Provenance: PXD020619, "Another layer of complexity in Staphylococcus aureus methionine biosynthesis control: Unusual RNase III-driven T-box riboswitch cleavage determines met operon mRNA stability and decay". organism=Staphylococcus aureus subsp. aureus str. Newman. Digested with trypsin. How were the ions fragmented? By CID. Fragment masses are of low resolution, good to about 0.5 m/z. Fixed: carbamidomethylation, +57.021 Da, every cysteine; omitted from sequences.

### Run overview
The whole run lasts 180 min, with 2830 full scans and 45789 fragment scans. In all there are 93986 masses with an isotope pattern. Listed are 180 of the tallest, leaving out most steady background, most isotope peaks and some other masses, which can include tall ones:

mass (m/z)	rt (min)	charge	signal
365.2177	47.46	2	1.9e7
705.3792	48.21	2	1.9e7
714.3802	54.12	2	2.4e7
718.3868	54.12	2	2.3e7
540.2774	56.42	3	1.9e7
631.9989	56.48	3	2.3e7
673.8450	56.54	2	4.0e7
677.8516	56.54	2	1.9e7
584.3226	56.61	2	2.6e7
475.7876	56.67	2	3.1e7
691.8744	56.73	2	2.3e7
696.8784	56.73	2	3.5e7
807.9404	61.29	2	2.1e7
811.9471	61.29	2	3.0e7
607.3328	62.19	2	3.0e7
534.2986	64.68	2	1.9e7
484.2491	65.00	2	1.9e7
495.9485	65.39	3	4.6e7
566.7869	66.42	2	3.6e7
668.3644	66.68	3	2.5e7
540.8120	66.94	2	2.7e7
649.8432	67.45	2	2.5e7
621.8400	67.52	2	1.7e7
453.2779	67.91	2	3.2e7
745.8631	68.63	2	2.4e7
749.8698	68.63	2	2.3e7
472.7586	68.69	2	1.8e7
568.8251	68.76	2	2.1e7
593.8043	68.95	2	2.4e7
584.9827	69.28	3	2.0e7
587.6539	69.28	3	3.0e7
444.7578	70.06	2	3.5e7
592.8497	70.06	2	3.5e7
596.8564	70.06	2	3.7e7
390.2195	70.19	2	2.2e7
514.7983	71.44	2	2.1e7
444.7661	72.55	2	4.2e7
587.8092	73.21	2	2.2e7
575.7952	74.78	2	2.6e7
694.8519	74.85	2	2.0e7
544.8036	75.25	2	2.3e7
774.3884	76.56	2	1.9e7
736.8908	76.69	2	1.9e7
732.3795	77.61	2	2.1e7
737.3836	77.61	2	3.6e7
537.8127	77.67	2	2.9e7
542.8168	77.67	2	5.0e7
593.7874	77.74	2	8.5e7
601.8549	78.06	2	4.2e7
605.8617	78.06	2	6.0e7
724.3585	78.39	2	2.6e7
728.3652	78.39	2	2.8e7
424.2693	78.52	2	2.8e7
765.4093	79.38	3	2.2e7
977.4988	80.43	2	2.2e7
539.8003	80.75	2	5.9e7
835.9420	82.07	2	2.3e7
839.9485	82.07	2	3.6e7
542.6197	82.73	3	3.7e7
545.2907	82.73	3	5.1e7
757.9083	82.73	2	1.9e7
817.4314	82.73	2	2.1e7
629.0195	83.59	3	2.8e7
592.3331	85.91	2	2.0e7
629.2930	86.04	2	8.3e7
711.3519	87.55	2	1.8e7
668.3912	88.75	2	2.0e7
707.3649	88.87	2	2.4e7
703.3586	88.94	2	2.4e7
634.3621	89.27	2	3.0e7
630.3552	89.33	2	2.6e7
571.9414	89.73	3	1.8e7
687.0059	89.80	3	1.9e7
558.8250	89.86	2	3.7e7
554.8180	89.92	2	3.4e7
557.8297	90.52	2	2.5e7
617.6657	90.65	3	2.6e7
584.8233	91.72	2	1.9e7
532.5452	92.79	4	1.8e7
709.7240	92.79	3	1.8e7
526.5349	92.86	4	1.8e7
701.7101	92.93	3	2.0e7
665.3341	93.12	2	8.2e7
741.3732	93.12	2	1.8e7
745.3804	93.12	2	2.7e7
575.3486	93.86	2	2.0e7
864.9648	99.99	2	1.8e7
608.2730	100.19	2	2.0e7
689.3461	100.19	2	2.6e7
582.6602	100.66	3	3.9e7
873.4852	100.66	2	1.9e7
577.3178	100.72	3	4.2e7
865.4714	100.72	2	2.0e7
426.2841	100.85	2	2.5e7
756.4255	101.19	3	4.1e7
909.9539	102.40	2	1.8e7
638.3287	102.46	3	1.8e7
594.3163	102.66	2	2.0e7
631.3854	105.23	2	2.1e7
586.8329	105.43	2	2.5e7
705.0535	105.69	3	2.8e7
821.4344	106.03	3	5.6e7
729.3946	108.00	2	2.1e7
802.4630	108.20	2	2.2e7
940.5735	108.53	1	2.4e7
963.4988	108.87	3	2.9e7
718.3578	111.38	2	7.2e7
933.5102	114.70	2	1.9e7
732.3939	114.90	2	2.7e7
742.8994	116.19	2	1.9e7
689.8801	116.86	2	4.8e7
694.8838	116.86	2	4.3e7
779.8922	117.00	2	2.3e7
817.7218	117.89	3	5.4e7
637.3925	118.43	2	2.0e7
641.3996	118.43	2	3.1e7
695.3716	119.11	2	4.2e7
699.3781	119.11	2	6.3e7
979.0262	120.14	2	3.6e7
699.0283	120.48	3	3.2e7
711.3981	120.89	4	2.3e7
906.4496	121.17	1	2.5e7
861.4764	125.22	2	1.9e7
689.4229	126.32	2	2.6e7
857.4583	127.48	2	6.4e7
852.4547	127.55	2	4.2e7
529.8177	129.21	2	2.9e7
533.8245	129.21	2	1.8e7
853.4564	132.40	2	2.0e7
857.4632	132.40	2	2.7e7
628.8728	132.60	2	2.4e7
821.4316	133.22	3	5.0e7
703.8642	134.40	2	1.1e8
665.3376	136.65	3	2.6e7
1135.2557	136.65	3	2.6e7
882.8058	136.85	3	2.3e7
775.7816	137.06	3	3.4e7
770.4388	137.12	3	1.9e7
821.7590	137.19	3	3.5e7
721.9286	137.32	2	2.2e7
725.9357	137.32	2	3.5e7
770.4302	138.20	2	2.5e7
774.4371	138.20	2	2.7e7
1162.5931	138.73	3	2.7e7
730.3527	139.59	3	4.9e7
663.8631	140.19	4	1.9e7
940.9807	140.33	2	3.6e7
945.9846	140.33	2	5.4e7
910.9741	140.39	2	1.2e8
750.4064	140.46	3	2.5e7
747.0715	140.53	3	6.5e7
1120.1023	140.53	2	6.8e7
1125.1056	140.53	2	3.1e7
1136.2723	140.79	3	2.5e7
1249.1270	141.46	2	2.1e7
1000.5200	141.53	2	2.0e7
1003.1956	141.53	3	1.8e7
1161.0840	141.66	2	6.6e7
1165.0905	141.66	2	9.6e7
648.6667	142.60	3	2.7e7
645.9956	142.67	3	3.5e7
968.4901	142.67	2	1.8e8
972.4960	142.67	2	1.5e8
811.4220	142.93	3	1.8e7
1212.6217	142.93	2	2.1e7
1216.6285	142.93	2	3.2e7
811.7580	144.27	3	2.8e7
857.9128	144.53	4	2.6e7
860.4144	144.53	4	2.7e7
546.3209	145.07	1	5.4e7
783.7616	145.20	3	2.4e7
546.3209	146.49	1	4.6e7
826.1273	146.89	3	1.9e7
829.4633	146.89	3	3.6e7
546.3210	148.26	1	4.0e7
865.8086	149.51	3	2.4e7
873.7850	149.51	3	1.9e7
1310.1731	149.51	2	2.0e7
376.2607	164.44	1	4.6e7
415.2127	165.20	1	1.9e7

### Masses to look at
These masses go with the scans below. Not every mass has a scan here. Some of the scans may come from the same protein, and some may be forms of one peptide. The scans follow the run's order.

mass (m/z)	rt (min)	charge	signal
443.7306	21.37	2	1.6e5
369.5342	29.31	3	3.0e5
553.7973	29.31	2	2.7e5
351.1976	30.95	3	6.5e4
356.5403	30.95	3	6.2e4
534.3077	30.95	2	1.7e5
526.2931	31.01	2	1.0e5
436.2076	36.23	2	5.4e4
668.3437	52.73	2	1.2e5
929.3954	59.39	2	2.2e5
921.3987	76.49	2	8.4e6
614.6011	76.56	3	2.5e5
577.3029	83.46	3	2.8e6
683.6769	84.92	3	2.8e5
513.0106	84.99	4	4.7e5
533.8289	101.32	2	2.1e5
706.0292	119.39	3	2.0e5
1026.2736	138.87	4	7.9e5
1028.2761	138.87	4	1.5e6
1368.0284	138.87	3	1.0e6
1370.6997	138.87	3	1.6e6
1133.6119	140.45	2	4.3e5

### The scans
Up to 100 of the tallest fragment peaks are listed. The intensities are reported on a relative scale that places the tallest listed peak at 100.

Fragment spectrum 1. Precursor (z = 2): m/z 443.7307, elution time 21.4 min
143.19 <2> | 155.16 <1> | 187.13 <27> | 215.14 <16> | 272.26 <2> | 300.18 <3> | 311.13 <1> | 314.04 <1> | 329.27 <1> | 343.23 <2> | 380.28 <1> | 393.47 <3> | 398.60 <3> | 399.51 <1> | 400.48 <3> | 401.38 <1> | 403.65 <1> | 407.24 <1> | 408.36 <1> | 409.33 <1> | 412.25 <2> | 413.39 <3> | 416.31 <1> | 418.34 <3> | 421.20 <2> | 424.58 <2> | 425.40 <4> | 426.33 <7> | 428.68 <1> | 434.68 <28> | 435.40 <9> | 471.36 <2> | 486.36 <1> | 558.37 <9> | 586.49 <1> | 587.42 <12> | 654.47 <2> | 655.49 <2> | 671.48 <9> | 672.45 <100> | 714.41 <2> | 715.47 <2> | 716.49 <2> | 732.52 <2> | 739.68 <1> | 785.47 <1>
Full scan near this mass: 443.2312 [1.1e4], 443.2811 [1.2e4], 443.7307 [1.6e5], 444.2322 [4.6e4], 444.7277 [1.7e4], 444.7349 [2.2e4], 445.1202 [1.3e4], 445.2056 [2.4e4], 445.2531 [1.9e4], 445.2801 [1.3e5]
Annotation: 471.36 y4, 558.37 y5, 672.45 y6, 393.47 y7^2+, 215.14 b2, 732.52 b7, 654.47 y6-H2O, 187.13 a2, 434.68 prec-H2O^2+
Candidate: TLNSCGVK(+8) (confidence 0.99)
From: Succinate--CoA ligase [ADP-forming] subunit alpha (sucD, P66866)

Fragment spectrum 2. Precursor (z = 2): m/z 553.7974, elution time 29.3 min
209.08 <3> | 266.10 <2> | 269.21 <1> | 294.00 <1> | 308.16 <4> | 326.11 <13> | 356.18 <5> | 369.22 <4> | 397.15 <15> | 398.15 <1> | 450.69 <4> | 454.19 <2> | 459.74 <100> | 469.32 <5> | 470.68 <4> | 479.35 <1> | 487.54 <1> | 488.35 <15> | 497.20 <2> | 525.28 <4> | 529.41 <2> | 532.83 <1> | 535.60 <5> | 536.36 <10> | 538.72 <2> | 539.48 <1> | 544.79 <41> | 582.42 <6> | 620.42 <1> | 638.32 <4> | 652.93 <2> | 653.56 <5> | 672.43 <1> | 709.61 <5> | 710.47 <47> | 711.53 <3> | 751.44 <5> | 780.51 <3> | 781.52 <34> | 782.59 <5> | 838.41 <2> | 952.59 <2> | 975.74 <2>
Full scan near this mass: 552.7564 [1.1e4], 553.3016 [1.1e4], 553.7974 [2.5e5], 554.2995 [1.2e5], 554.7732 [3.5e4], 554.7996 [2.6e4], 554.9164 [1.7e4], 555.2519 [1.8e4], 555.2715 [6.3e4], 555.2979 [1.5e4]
Annotation: 269.21 y3, 356.18 y4, 469.32 y5, 582.42 y6, 653.56 y7, 710.47 y8, 781.52 y9, 459.74 y10^2+, 488.35 y11^2+, 326.11 b3, 397.15 b4, 454.19 b5, 525.28 b6, 638.32 b7, 751.44 b8, 952.59 b11, 308.16 b3-H2O, 369.22 a4, 544.79 prec-H2O^2+, 398.15 b4 isotope, 711.53 y8 isotope, 782.59 y9 isotope
Candidate: MGHAGAIISGGK(+8) (confidence 0.99)
From: Succinate--CoA ligase [ADP-forming] subunit alpha (sucD, P66866)

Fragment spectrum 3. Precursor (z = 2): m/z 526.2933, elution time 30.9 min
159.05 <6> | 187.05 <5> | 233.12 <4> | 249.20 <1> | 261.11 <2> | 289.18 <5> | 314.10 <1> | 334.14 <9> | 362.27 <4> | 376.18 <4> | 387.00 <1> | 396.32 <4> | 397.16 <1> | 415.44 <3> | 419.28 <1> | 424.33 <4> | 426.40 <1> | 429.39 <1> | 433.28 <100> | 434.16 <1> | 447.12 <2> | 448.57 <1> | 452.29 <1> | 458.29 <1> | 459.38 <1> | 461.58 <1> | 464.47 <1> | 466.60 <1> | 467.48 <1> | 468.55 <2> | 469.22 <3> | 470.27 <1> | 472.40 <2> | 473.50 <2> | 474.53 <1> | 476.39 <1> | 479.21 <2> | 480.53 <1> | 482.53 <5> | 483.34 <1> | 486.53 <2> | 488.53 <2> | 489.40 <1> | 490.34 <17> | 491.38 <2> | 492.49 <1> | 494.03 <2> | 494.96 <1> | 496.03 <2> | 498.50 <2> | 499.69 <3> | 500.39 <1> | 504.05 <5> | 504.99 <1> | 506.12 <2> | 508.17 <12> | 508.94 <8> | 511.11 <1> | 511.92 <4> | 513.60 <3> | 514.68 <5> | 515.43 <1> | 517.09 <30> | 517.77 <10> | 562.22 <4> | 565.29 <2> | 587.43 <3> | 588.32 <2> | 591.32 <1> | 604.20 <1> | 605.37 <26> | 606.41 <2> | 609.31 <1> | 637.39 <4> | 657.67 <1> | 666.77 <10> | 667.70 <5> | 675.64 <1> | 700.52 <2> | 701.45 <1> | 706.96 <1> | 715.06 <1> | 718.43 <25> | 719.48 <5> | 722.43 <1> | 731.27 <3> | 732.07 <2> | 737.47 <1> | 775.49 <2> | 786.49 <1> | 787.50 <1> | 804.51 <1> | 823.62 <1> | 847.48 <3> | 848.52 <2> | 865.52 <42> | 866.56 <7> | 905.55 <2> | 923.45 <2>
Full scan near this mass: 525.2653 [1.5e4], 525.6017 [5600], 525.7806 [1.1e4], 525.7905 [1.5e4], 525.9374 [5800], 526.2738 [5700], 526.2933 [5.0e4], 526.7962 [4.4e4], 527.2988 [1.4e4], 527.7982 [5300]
Annotation: 362.27 y3, 490.34 y4, 605.37 y5, 718.43 y6, 865.52 y7, 433.28 y7^2+, 187.05 b2, 334.14 b3, 562.22 b5, 472.40 y4-H2O, 587.43 y5-H2O, 700.52 y6-H2O, 847.48 y7-H2O, 159.05 a2, 517.09 prec-H2O^2+, 491.38 y4 isotope, 606.41 y5 isotope, 719.48 y6 isotope, 866.56 y7 isotope
Candidate: SVFIDKNTK (confidence 0.99)
From: Succinate--CoA ligase [ADP-forming] subunit alpha (sucD, P66866)

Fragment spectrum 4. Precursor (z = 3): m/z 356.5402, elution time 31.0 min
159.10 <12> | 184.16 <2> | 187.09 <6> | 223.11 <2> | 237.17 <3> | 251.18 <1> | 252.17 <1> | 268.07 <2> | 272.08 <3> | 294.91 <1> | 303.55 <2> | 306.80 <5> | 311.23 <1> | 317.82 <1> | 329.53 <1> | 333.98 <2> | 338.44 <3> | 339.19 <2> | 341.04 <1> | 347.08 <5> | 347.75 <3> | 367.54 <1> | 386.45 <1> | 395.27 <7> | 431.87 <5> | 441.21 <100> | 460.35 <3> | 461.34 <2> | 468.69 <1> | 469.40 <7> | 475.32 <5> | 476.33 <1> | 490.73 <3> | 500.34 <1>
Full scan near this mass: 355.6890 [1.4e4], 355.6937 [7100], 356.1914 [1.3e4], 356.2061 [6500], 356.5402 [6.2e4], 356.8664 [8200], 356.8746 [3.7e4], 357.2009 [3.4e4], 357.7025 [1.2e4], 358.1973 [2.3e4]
Annotation: 441.21 y7^2+, 490.73 y8^2+, 187.09 b2, 159.10 a2
Candidate: SVFIDK(+8)NTK(+8) (confidence 0.90)
From: Succinate--CoA ligase [ADP-forming] subunit alpha (sucD, P66866)

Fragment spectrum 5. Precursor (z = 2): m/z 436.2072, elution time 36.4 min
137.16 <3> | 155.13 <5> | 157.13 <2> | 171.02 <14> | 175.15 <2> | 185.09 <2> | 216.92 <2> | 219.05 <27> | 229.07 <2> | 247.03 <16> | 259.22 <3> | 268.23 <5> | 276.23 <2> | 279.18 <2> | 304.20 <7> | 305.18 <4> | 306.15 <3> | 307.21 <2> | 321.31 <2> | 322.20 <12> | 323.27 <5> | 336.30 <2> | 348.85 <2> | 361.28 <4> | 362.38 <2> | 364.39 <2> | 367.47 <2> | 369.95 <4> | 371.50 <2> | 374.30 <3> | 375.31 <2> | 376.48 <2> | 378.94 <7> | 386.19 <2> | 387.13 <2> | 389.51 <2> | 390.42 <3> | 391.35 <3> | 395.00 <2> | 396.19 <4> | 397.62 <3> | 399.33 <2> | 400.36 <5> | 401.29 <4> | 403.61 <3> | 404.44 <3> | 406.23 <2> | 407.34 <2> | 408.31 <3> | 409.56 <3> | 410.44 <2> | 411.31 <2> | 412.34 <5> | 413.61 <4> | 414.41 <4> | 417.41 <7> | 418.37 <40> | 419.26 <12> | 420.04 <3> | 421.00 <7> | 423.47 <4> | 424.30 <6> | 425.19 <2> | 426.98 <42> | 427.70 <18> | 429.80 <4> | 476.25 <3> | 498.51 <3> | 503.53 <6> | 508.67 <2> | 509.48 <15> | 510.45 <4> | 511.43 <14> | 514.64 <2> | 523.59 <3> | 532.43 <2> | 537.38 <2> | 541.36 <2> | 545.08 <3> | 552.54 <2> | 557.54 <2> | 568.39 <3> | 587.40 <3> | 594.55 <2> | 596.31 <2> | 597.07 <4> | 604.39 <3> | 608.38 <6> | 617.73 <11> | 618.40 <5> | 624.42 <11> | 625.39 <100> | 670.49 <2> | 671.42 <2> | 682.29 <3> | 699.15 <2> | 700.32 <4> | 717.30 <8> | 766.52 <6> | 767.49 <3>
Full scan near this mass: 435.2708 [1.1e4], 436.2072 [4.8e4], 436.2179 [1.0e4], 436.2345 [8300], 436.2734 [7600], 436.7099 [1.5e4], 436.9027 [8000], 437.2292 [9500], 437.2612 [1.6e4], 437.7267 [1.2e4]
Annotation: 155.13 y1, 268.23 y2, 511.43 y4, 625.39 y5, 247.03 b2, 361.28 b3, 476.25 b4, 717.30 b6, 229.07 b2-H2O, 700.32 b6-NH3, 219.05 a2, 426.98 prec-H2O^2+
Candidate: DMNDQLK(+8) (confidence 0.99)
From: Ribosome-recycling factor (frr, A6QGF9)

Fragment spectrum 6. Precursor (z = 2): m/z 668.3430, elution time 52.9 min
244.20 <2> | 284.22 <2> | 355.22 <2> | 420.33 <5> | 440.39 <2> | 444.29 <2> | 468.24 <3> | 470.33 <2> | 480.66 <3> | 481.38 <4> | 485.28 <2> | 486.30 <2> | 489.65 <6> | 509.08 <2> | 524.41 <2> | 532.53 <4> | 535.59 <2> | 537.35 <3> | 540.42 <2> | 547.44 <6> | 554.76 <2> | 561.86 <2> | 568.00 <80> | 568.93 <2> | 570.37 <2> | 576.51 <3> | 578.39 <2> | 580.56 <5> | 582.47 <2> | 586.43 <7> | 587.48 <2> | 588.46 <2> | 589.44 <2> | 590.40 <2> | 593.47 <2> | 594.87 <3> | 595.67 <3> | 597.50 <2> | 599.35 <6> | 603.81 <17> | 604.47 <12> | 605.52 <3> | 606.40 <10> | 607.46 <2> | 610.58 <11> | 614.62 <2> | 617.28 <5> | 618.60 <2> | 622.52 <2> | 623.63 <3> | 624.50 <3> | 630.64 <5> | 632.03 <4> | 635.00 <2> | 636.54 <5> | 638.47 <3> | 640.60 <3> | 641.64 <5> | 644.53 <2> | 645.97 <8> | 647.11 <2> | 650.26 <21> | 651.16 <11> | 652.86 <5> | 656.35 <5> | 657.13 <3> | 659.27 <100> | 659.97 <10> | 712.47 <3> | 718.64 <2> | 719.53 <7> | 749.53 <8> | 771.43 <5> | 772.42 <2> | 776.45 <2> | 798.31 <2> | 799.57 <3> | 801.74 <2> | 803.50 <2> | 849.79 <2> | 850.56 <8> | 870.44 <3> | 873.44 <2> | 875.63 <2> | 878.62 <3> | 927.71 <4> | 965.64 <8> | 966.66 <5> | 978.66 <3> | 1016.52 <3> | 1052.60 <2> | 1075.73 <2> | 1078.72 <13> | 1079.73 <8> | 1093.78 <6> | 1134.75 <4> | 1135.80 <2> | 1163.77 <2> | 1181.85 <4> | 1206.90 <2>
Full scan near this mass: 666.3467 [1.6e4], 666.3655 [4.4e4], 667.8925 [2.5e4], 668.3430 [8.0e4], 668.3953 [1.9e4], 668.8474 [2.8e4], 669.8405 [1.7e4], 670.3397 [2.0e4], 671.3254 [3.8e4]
Annotation: 284.22 y2, 420.33 y3, 606.40 y5, 719.53 y6, 850.56 y7, 978.66 y8, 603.81 y10^2+, 617.28 b5, 1052.60 b9, 468.24 b4-H2O, 599.35 b5-H2O, 712.47 b6-H2O, 659.27 prec-H2O^2+, 607.46 y5 isotope
Candidate: EIDQMIADK(+8)EK(+8) (confidence 0.99)
From: Ribosome-recycling factor (frr, A6QGF9)

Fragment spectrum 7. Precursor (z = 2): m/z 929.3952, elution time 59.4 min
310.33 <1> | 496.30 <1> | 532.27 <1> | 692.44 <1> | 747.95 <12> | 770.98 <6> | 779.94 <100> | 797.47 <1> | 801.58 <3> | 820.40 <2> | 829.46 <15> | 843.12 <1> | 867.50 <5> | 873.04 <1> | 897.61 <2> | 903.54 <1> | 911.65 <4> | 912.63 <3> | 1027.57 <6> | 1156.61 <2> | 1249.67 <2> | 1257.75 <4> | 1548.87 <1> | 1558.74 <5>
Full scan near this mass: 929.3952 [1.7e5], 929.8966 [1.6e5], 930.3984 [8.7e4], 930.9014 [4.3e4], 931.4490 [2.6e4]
Annotation: 310.33 y2, 496.30 y4, 867.50 y7, 1027.57 y8, 1156.61 y9, 1257.75 y10, 1558.74 y13, 779.94 y13^2+, 829.46 y14^2+, 770.98 y13-H2O^2+
Candidate: ISVPGM(ox)TECPNCGEYK (confidence 0.90); alternatively ISVP(ox)GMTECPNCGEYK (confidence 0.10)
Same sequence; the site is what is uncertain.
From: Large ribosomal subunit protein bL32 (rpmF, A6QFY1)

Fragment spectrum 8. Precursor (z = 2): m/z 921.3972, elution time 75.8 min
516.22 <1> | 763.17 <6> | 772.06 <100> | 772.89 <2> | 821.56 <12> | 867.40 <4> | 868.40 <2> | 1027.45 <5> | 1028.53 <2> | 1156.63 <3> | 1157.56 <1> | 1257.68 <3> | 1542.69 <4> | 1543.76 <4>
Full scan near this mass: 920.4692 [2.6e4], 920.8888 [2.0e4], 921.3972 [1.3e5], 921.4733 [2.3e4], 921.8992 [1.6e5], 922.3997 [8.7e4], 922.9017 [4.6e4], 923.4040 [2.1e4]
Against scan 7, this peptide measures about 16.00 Da lighter. Shared peaks include scan 7's y7, y8, y9 and y10. Shifted by that mass, divided by the ion's charge: scan 7's y13 to 1542.69, y13^2+ to 772.06, y14^2+ to 821.56.
Annotation: 867.40 y7, 1027.45 y8, 1156.63 y9, 1257.68 y10, 1542.69 y13, 772.06 y13^2+, 821.56 y14^2+, 868.40 y7 isotope, 1028.53 y8 isotope, 1157.56 y9 isotope, 1543.76 y13 isotope
Candidate: ISVPGMTECPNCGEYK (confidence 0.90)
From: Large ribosomal subunit protein bL32 (rpmF, A6QFY1)

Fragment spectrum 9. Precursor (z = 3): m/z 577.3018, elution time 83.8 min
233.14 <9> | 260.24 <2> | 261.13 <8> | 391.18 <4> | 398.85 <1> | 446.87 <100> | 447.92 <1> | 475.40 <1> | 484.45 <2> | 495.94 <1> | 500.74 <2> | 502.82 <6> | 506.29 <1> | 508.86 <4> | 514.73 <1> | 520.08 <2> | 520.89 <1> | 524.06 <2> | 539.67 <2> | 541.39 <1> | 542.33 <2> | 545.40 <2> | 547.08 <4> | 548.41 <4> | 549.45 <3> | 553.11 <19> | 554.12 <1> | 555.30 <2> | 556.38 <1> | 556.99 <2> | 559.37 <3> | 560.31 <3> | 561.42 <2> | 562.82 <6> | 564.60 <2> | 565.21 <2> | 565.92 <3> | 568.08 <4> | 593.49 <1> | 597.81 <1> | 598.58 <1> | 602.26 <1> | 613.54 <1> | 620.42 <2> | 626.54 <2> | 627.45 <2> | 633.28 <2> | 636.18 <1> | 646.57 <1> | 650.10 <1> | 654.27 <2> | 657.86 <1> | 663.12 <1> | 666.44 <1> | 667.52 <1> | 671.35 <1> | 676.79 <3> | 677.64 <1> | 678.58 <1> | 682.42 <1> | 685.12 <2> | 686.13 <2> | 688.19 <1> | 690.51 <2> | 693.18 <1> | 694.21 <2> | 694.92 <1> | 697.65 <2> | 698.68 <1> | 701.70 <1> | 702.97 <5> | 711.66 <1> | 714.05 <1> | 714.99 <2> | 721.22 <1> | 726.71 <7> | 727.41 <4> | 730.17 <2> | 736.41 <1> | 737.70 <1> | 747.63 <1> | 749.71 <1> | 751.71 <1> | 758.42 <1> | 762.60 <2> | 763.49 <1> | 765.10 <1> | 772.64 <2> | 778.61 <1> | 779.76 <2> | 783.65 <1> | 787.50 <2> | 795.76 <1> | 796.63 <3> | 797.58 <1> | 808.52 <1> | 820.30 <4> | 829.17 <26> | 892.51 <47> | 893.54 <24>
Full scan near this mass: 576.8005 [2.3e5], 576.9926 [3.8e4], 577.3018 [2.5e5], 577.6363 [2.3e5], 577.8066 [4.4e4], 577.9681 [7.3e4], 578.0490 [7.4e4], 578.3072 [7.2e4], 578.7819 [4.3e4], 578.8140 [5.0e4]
Annotation: no ion series assigned
Candidate: unassigned

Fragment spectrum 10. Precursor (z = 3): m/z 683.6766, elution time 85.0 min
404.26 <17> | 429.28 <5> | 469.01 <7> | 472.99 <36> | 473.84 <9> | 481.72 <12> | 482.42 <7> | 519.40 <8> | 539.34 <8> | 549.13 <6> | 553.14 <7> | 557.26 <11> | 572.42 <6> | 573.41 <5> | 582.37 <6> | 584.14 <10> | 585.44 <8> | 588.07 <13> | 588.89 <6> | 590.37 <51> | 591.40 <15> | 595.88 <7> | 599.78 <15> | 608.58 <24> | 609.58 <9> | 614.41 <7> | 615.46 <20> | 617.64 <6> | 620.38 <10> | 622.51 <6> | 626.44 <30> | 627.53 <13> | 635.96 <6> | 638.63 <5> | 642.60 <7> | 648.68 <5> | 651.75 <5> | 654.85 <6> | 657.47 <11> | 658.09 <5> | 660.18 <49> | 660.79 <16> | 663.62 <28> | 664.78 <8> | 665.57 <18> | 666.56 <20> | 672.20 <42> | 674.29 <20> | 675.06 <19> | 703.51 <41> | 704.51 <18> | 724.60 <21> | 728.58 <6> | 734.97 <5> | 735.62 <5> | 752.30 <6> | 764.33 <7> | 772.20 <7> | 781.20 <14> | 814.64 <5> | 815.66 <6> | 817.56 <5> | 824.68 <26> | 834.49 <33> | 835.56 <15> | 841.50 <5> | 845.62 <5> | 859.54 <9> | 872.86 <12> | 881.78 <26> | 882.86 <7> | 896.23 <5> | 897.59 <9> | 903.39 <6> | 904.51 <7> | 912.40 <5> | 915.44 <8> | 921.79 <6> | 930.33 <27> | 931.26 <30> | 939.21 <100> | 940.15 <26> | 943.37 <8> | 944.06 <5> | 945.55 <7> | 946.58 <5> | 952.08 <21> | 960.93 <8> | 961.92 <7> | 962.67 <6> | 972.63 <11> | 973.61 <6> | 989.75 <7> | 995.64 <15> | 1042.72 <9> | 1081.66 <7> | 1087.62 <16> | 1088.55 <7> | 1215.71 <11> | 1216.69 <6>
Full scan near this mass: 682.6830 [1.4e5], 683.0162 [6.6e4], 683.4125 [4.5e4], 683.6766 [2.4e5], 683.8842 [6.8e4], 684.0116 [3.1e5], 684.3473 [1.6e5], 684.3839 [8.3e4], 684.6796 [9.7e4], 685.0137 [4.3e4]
Annotation: 404.26 y3, 519.40 y4, 590.37 y5, 703.51 y6, 834.49 y7, 539.34 y9^2+, 595.88 y10^2+, 724.60 y12^2+, 781.20 y13^2+, 824.68 y14^2+, 881.78 y15^2+, 939.21 y16^2+, 626.44 y16^3+, 989.75 y17^2+, 859.54 b8, 972.63 b9, 1087.62 b10, 1215.71 b11, 608.58 b11^2+, 674.29 b12^2+, 952.08 b17^2+, 660.18 y11^2+ or y17^3+, 591.40 y5 isotope, 704.51 y6 isotope, 835.56 y7 isotope, 973.61 b9 isotope, 1088.55 b10 isotope, 1216.69 b11 isotope
Candidate: ATDNSIKEIDQMIADKEK (confidence 0.99)
From: Ribosome-recycling factor (frr, A6QGF9)

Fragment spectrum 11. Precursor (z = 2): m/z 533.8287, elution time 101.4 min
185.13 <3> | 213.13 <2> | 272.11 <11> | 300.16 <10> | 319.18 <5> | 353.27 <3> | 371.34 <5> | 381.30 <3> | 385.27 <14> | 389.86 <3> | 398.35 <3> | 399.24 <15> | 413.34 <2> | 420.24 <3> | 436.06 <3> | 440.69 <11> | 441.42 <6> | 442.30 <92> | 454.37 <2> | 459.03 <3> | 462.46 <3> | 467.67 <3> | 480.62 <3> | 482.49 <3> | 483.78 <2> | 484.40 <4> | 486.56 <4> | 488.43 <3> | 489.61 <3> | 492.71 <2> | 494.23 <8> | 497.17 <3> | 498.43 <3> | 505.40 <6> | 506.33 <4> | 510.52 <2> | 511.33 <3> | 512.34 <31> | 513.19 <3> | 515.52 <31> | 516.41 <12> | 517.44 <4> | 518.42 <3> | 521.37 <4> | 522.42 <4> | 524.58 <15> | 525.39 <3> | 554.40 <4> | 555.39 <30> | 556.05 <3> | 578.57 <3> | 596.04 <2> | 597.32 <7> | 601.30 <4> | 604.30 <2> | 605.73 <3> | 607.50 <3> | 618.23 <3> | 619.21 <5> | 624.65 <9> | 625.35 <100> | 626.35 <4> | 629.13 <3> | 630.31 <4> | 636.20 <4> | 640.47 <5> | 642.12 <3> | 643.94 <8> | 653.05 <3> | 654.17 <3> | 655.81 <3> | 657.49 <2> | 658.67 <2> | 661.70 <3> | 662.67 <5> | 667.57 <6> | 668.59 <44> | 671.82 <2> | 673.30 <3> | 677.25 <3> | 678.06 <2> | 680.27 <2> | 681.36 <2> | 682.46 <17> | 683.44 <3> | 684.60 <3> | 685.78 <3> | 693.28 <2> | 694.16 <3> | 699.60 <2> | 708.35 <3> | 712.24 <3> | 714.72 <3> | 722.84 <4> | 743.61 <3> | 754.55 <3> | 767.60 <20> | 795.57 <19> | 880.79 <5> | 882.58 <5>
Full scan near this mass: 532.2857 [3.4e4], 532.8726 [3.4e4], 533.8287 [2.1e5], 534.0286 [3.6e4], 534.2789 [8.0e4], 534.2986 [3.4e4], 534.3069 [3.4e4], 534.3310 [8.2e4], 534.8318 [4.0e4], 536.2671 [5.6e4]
Annotation: 185.13 y1, 385.27 y3, 442.30 y4, 555.39 y5, 668.59 y6, 767.60 y7, 440.69 y8^2+, 300.16 b3, 399.24 b4, 512.34 b5, 625.35 b6, 682.46 b7, 795.57 b8, 882.58 b9, 381.30 b4-H2O, 272.11 y2 or a3, 513.19 b5 isotope, 626.35 b6 isotope, 683.44 b7 isotope
Candidate: ADIVLLGISR(+10) (confidence 0.99)
From: Putative pyruvate, phosphate dikinase regulatory protein (NWMN_1466, A6QHA6) (or a close relative)

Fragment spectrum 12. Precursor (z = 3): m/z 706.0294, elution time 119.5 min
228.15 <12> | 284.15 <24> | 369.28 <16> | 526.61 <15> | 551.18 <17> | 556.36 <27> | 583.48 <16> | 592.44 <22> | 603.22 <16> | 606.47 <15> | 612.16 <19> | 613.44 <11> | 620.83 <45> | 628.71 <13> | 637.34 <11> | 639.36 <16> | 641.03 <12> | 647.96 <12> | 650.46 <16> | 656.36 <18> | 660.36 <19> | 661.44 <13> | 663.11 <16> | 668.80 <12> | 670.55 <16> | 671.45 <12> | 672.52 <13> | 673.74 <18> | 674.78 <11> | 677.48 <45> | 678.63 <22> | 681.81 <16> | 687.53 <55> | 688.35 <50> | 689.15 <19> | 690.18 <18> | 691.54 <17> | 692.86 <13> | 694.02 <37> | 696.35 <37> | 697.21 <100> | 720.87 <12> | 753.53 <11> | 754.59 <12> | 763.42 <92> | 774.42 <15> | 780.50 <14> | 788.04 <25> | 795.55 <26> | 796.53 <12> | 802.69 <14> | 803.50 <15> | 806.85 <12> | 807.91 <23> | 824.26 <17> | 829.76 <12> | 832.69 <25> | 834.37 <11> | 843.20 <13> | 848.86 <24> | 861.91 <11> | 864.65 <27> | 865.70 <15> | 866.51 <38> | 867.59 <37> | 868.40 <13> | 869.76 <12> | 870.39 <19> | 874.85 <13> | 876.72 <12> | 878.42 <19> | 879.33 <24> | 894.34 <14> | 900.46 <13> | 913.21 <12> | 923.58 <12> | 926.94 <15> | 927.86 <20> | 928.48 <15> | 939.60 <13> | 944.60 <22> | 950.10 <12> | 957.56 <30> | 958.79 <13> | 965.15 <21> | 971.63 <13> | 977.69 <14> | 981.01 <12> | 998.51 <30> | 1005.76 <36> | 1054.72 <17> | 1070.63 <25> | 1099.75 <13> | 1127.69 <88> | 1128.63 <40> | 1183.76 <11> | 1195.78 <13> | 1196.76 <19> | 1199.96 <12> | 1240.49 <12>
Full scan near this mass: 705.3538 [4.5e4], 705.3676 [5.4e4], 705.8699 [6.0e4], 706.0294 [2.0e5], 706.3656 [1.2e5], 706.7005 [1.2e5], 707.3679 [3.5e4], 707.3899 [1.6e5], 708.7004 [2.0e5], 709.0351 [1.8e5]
Annotation: no ion series assigned
Candidate: unknown

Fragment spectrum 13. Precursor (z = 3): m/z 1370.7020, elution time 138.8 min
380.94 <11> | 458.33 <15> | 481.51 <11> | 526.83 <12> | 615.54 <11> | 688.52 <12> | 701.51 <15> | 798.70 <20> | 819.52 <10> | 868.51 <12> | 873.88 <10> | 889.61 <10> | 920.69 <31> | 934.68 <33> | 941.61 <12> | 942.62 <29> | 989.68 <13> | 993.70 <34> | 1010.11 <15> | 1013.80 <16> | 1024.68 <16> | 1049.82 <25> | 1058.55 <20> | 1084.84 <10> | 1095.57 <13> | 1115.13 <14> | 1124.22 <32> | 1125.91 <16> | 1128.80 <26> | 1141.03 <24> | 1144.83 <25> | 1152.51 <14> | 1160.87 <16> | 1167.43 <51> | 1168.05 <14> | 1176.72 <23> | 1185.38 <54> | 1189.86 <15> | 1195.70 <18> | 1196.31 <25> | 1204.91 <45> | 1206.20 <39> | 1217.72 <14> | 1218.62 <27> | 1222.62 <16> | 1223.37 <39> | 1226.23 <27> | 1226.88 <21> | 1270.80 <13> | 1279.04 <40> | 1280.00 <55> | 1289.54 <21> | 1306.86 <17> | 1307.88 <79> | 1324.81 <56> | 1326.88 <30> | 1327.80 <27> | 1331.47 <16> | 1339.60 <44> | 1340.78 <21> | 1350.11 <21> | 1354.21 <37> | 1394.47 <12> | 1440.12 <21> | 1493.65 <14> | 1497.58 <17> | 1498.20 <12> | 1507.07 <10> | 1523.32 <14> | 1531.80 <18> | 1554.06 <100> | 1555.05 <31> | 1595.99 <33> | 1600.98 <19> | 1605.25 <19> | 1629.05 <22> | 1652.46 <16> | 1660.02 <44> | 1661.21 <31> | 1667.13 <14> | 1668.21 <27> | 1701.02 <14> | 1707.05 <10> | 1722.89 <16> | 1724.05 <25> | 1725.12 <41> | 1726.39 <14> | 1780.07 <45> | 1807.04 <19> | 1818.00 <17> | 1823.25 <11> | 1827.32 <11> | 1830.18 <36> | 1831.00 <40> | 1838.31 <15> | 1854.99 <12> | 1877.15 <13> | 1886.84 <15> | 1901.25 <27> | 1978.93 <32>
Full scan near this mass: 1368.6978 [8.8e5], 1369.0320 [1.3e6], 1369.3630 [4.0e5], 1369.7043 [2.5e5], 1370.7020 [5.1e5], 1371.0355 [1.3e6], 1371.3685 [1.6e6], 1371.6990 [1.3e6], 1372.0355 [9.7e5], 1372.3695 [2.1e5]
Annotation: 1128.80 y10, 1324.81 y12, 1440.12 y13, 1554.06 y15, 1667.13 y16, 1724.05 y17, 1823.25 y18, 1226.23 y25^2+, 701.51 b13^2+, 1660.02 b15, 1830.18 b17, 1144.83 b22^2+, 1279.04 b25^2+, 1307.88 b26^2+, 1978.93 b39^2+, 1306.86 y12-H2O, 1707.05 y17-NH3, 1049.82 b20-H2O^2+, 1185.38 b23-H2O^2+, 1555.05 y15 isotope, 1661.21 b15 isotope, 1831.00 b17 isotope
Candidate: SGTLTYEAVHQLTEEGIGQTTAVGIGGDPVNGTNFIDVLK(+8) (confidence 0.90)
From: Succinate--CoA ligase [ADP-forming] subunit alpha (sucD, P66866)

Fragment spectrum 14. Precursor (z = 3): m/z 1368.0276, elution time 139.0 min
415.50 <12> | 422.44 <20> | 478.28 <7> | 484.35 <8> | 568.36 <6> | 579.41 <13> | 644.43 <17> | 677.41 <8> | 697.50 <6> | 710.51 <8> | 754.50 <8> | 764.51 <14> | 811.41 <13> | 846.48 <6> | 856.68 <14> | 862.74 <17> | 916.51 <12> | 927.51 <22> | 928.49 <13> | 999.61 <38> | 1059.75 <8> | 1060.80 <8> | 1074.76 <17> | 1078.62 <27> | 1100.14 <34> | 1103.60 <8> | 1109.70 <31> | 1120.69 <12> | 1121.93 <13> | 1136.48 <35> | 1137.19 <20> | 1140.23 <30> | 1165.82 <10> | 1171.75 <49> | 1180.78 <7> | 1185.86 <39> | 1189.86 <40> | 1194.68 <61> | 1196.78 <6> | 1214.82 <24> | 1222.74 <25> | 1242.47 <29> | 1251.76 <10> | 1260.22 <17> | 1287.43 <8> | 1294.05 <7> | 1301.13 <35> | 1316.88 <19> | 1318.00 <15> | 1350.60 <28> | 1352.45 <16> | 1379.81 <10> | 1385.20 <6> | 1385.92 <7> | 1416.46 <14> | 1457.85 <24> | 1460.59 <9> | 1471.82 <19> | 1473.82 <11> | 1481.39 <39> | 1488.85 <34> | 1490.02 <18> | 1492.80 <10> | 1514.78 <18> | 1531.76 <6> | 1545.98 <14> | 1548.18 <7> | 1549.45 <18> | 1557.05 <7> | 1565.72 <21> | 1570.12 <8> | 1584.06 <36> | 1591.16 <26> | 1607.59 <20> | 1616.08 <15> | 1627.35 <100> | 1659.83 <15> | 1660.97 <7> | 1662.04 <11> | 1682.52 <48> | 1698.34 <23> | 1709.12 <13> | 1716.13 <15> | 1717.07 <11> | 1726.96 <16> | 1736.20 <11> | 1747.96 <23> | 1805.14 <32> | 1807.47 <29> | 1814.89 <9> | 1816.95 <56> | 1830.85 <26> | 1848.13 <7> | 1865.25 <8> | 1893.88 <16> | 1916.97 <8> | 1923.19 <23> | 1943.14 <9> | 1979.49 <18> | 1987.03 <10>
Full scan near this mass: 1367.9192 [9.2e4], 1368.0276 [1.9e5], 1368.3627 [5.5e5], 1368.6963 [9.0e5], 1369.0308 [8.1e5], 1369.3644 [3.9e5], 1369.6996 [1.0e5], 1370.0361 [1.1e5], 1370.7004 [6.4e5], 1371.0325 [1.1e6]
Against scan 13, this peptide measures about 8.02 Da lighter. Shared peaks include that scan's b15. Moved by the same mass: scan 13's y10 to 1120.69, y12 to 1316.88, y15 to 1545.98, y17 to 1716.13.
Annotation: 1120.69 y10, 1316.88 y12, 1488.85 y14, 1545.98 y15, 1716.13 y17, 1987.03 y20, 1137.19 y23^2+, 1591.16 y31^2+, 1979.49 y38^2+, 1659.83 b15, 1103.60 y10-NH3, 1471.82 y14-NH3, 1814.89 y18 or b36^2+, 1318.00 y12 isotope, 1490.02 y14 isotope, 1660.97 b15 isotope, 1717.07 y17 isotope
Candidate: SGTLTYEAVHQLTEEGIGQTTAVGIGGDPVNGTNFIDVLK (confidence 0.90)
From: Succinate--CoA ligase [ADP-forming] subunit alpha (sucD, P66866)

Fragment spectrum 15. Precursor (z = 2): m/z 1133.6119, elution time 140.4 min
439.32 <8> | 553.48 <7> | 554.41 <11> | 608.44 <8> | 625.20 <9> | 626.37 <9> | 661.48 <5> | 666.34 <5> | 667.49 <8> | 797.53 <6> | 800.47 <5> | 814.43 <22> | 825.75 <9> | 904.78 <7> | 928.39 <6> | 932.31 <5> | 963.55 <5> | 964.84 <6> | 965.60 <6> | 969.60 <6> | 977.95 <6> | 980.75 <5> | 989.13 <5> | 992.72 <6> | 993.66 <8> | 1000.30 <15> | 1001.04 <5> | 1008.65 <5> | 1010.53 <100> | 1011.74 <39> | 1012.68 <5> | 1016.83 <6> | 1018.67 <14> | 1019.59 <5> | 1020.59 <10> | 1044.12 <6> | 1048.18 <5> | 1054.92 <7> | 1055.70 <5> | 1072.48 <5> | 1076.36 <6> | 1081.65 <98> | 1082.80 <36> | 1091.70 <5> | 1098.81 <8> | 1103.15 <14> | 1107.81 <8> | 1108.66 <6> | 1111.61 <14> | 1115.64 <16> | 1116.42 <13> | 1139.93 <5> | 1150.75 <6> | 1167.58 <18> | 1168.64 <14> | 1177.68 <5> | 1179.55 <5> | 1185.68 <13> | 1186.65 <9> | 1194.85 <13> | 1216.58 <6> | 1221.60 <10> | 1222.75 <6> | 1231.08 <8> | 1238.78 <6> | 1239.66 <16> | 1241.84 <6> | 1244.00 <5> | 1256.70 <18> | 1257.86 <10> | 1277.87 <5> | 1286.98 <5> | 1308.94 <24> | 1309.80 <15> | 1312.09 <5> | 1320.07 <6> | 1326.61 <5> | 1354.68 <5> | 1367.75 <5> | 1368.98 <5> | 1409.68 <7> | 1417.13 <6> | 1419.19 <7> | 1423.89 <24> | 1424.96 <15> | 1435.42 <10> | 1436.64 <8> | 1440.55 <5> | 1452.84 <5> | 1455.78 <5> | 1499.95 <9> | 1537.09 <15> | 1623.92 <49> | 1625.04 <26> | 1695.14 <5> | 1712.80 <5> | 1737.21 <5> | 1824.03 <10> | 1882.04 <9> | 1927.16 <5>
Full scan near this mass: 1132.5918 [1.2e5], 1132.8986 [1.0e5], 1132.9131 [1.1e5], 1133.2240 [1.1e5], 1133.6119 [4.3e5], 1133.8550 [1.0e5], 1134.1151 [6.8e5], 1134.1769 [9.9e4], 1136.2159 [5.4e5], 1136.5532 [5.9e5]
Annotation: 439.32 y4, 554.41 y5, 667.49 y6, 814.43 y7, 1010.53 y9, 1081.65 y10, 1194.85 y11, 1308.94 y12, 1423.89 y13, 1537.09 y14, 1623.92 y15, 1737.21 y16, 1824.03 y17, 1072.48 b11, 1185.68 b12, 1256.70 b13, 1452.84 b15, 1712.80 b17, 1927.16 b19, 797.53 y7-NH3, 992.72 y9-H2O, 993.66 y9-NH3, 1177.68 y11-NH3, 625.20 b7-H2O, 626.37 b7-NH3, 1167.58 b12-H2O, 1238.78 b13-H2O, 1239.66 b13-NH3, 1082.80 y10 isotope, 1186.65 b12 isotope, 1257.86 b13 isotope, 1309.80 y12 isotope, 1424.96 y13 isotope, 1625.04 y15 isotope
Candidate: GTNIGSISLDNIAPVFIDVANK(+8) (confidence 0.99)
From: Uncharacterized protein (NWMN_0576, A0A0H3K7A0)

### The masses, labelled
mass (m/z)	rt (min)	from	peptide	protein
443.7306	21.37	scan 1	TLNSCGVK(+8)	sucD
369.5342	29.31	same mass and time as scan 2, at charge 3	MGHAGAIISGGK(+8)	sucD
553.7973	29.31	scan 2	MGHAGAIISGGK(+8)	sucD
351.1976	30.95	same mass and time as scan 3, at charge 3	SVFIDKNTK	sucD
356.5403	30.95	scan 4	SVFIDK(+8)NTK(+8)	sucD
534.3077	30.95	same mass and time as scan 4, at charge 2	SVFIDK(+8)NTK(+8)	sucD
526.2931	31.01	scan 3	SVFIDKNTK	sucD
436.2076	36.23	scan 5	DMNDQLK(+8)	frr
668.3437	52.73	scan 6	EIDQMIADK(+8)EK(+8)	frr
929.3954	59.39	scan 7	ISVPGM(ox)TECPNCGEYK (site uncertain)	rpmF
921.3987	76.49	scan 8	ISVPGMTECPNCGEYK	rpmF
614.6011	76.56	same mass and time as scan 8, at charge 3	ISVPGMTECPNCGEYK	rpmF
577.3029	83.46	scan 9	no label	-
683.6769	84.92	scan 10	ATDNSIKEIDQMIADKEK	frr
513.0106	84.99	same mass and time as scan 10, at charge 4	ATDNSIKEIDQMIADKEK	frr
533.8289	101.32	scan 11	ADIVLLGISR(+10)	NWMN_1466 (or a close relative)
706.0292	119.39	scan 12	no label	-
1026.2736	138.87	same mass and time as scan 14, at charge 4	SGTLTYEAVHQLTEEGIGQTTAVGIGGDPVNGTNFIDVLK	sucD
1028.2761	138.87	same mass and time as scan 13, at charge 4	SGTLTYEAVHQLTEEGIGQTTAVGIGGDPVNGTNFIDVLK(+8)	sucD
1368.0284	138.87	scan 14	SGTLTYEAVHQLTEEGIGQTTAVGIGGDPVNGTNFIDVLK	sucD
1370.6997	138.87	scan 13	SGTLTYEAVHQLTEEGIGQTTAVGIGGDPVNGTNFIDVLK(+8)	sucD
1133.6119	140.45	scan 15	GTNIGSISLDNIAPVFIDVANK(+8)	Uncharacterized protein (A0A0H3K7A0)

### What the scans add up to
- Scans 1, 2, 3, 4, 13 and 14: 4 peptides of Succinate--CoA ligase [ADP-forming] subunit alpha (sucD, P66866). These scans cover residues 2-10, 154-193, 245-256 and 265-272 of its 302 residues.
- Scans 5, 6 and 10: 3 peptides of Ribosome-recycling factor (frr, A6QGF9). These scans cover residues 133-139 and 162-179 of its 184 residues.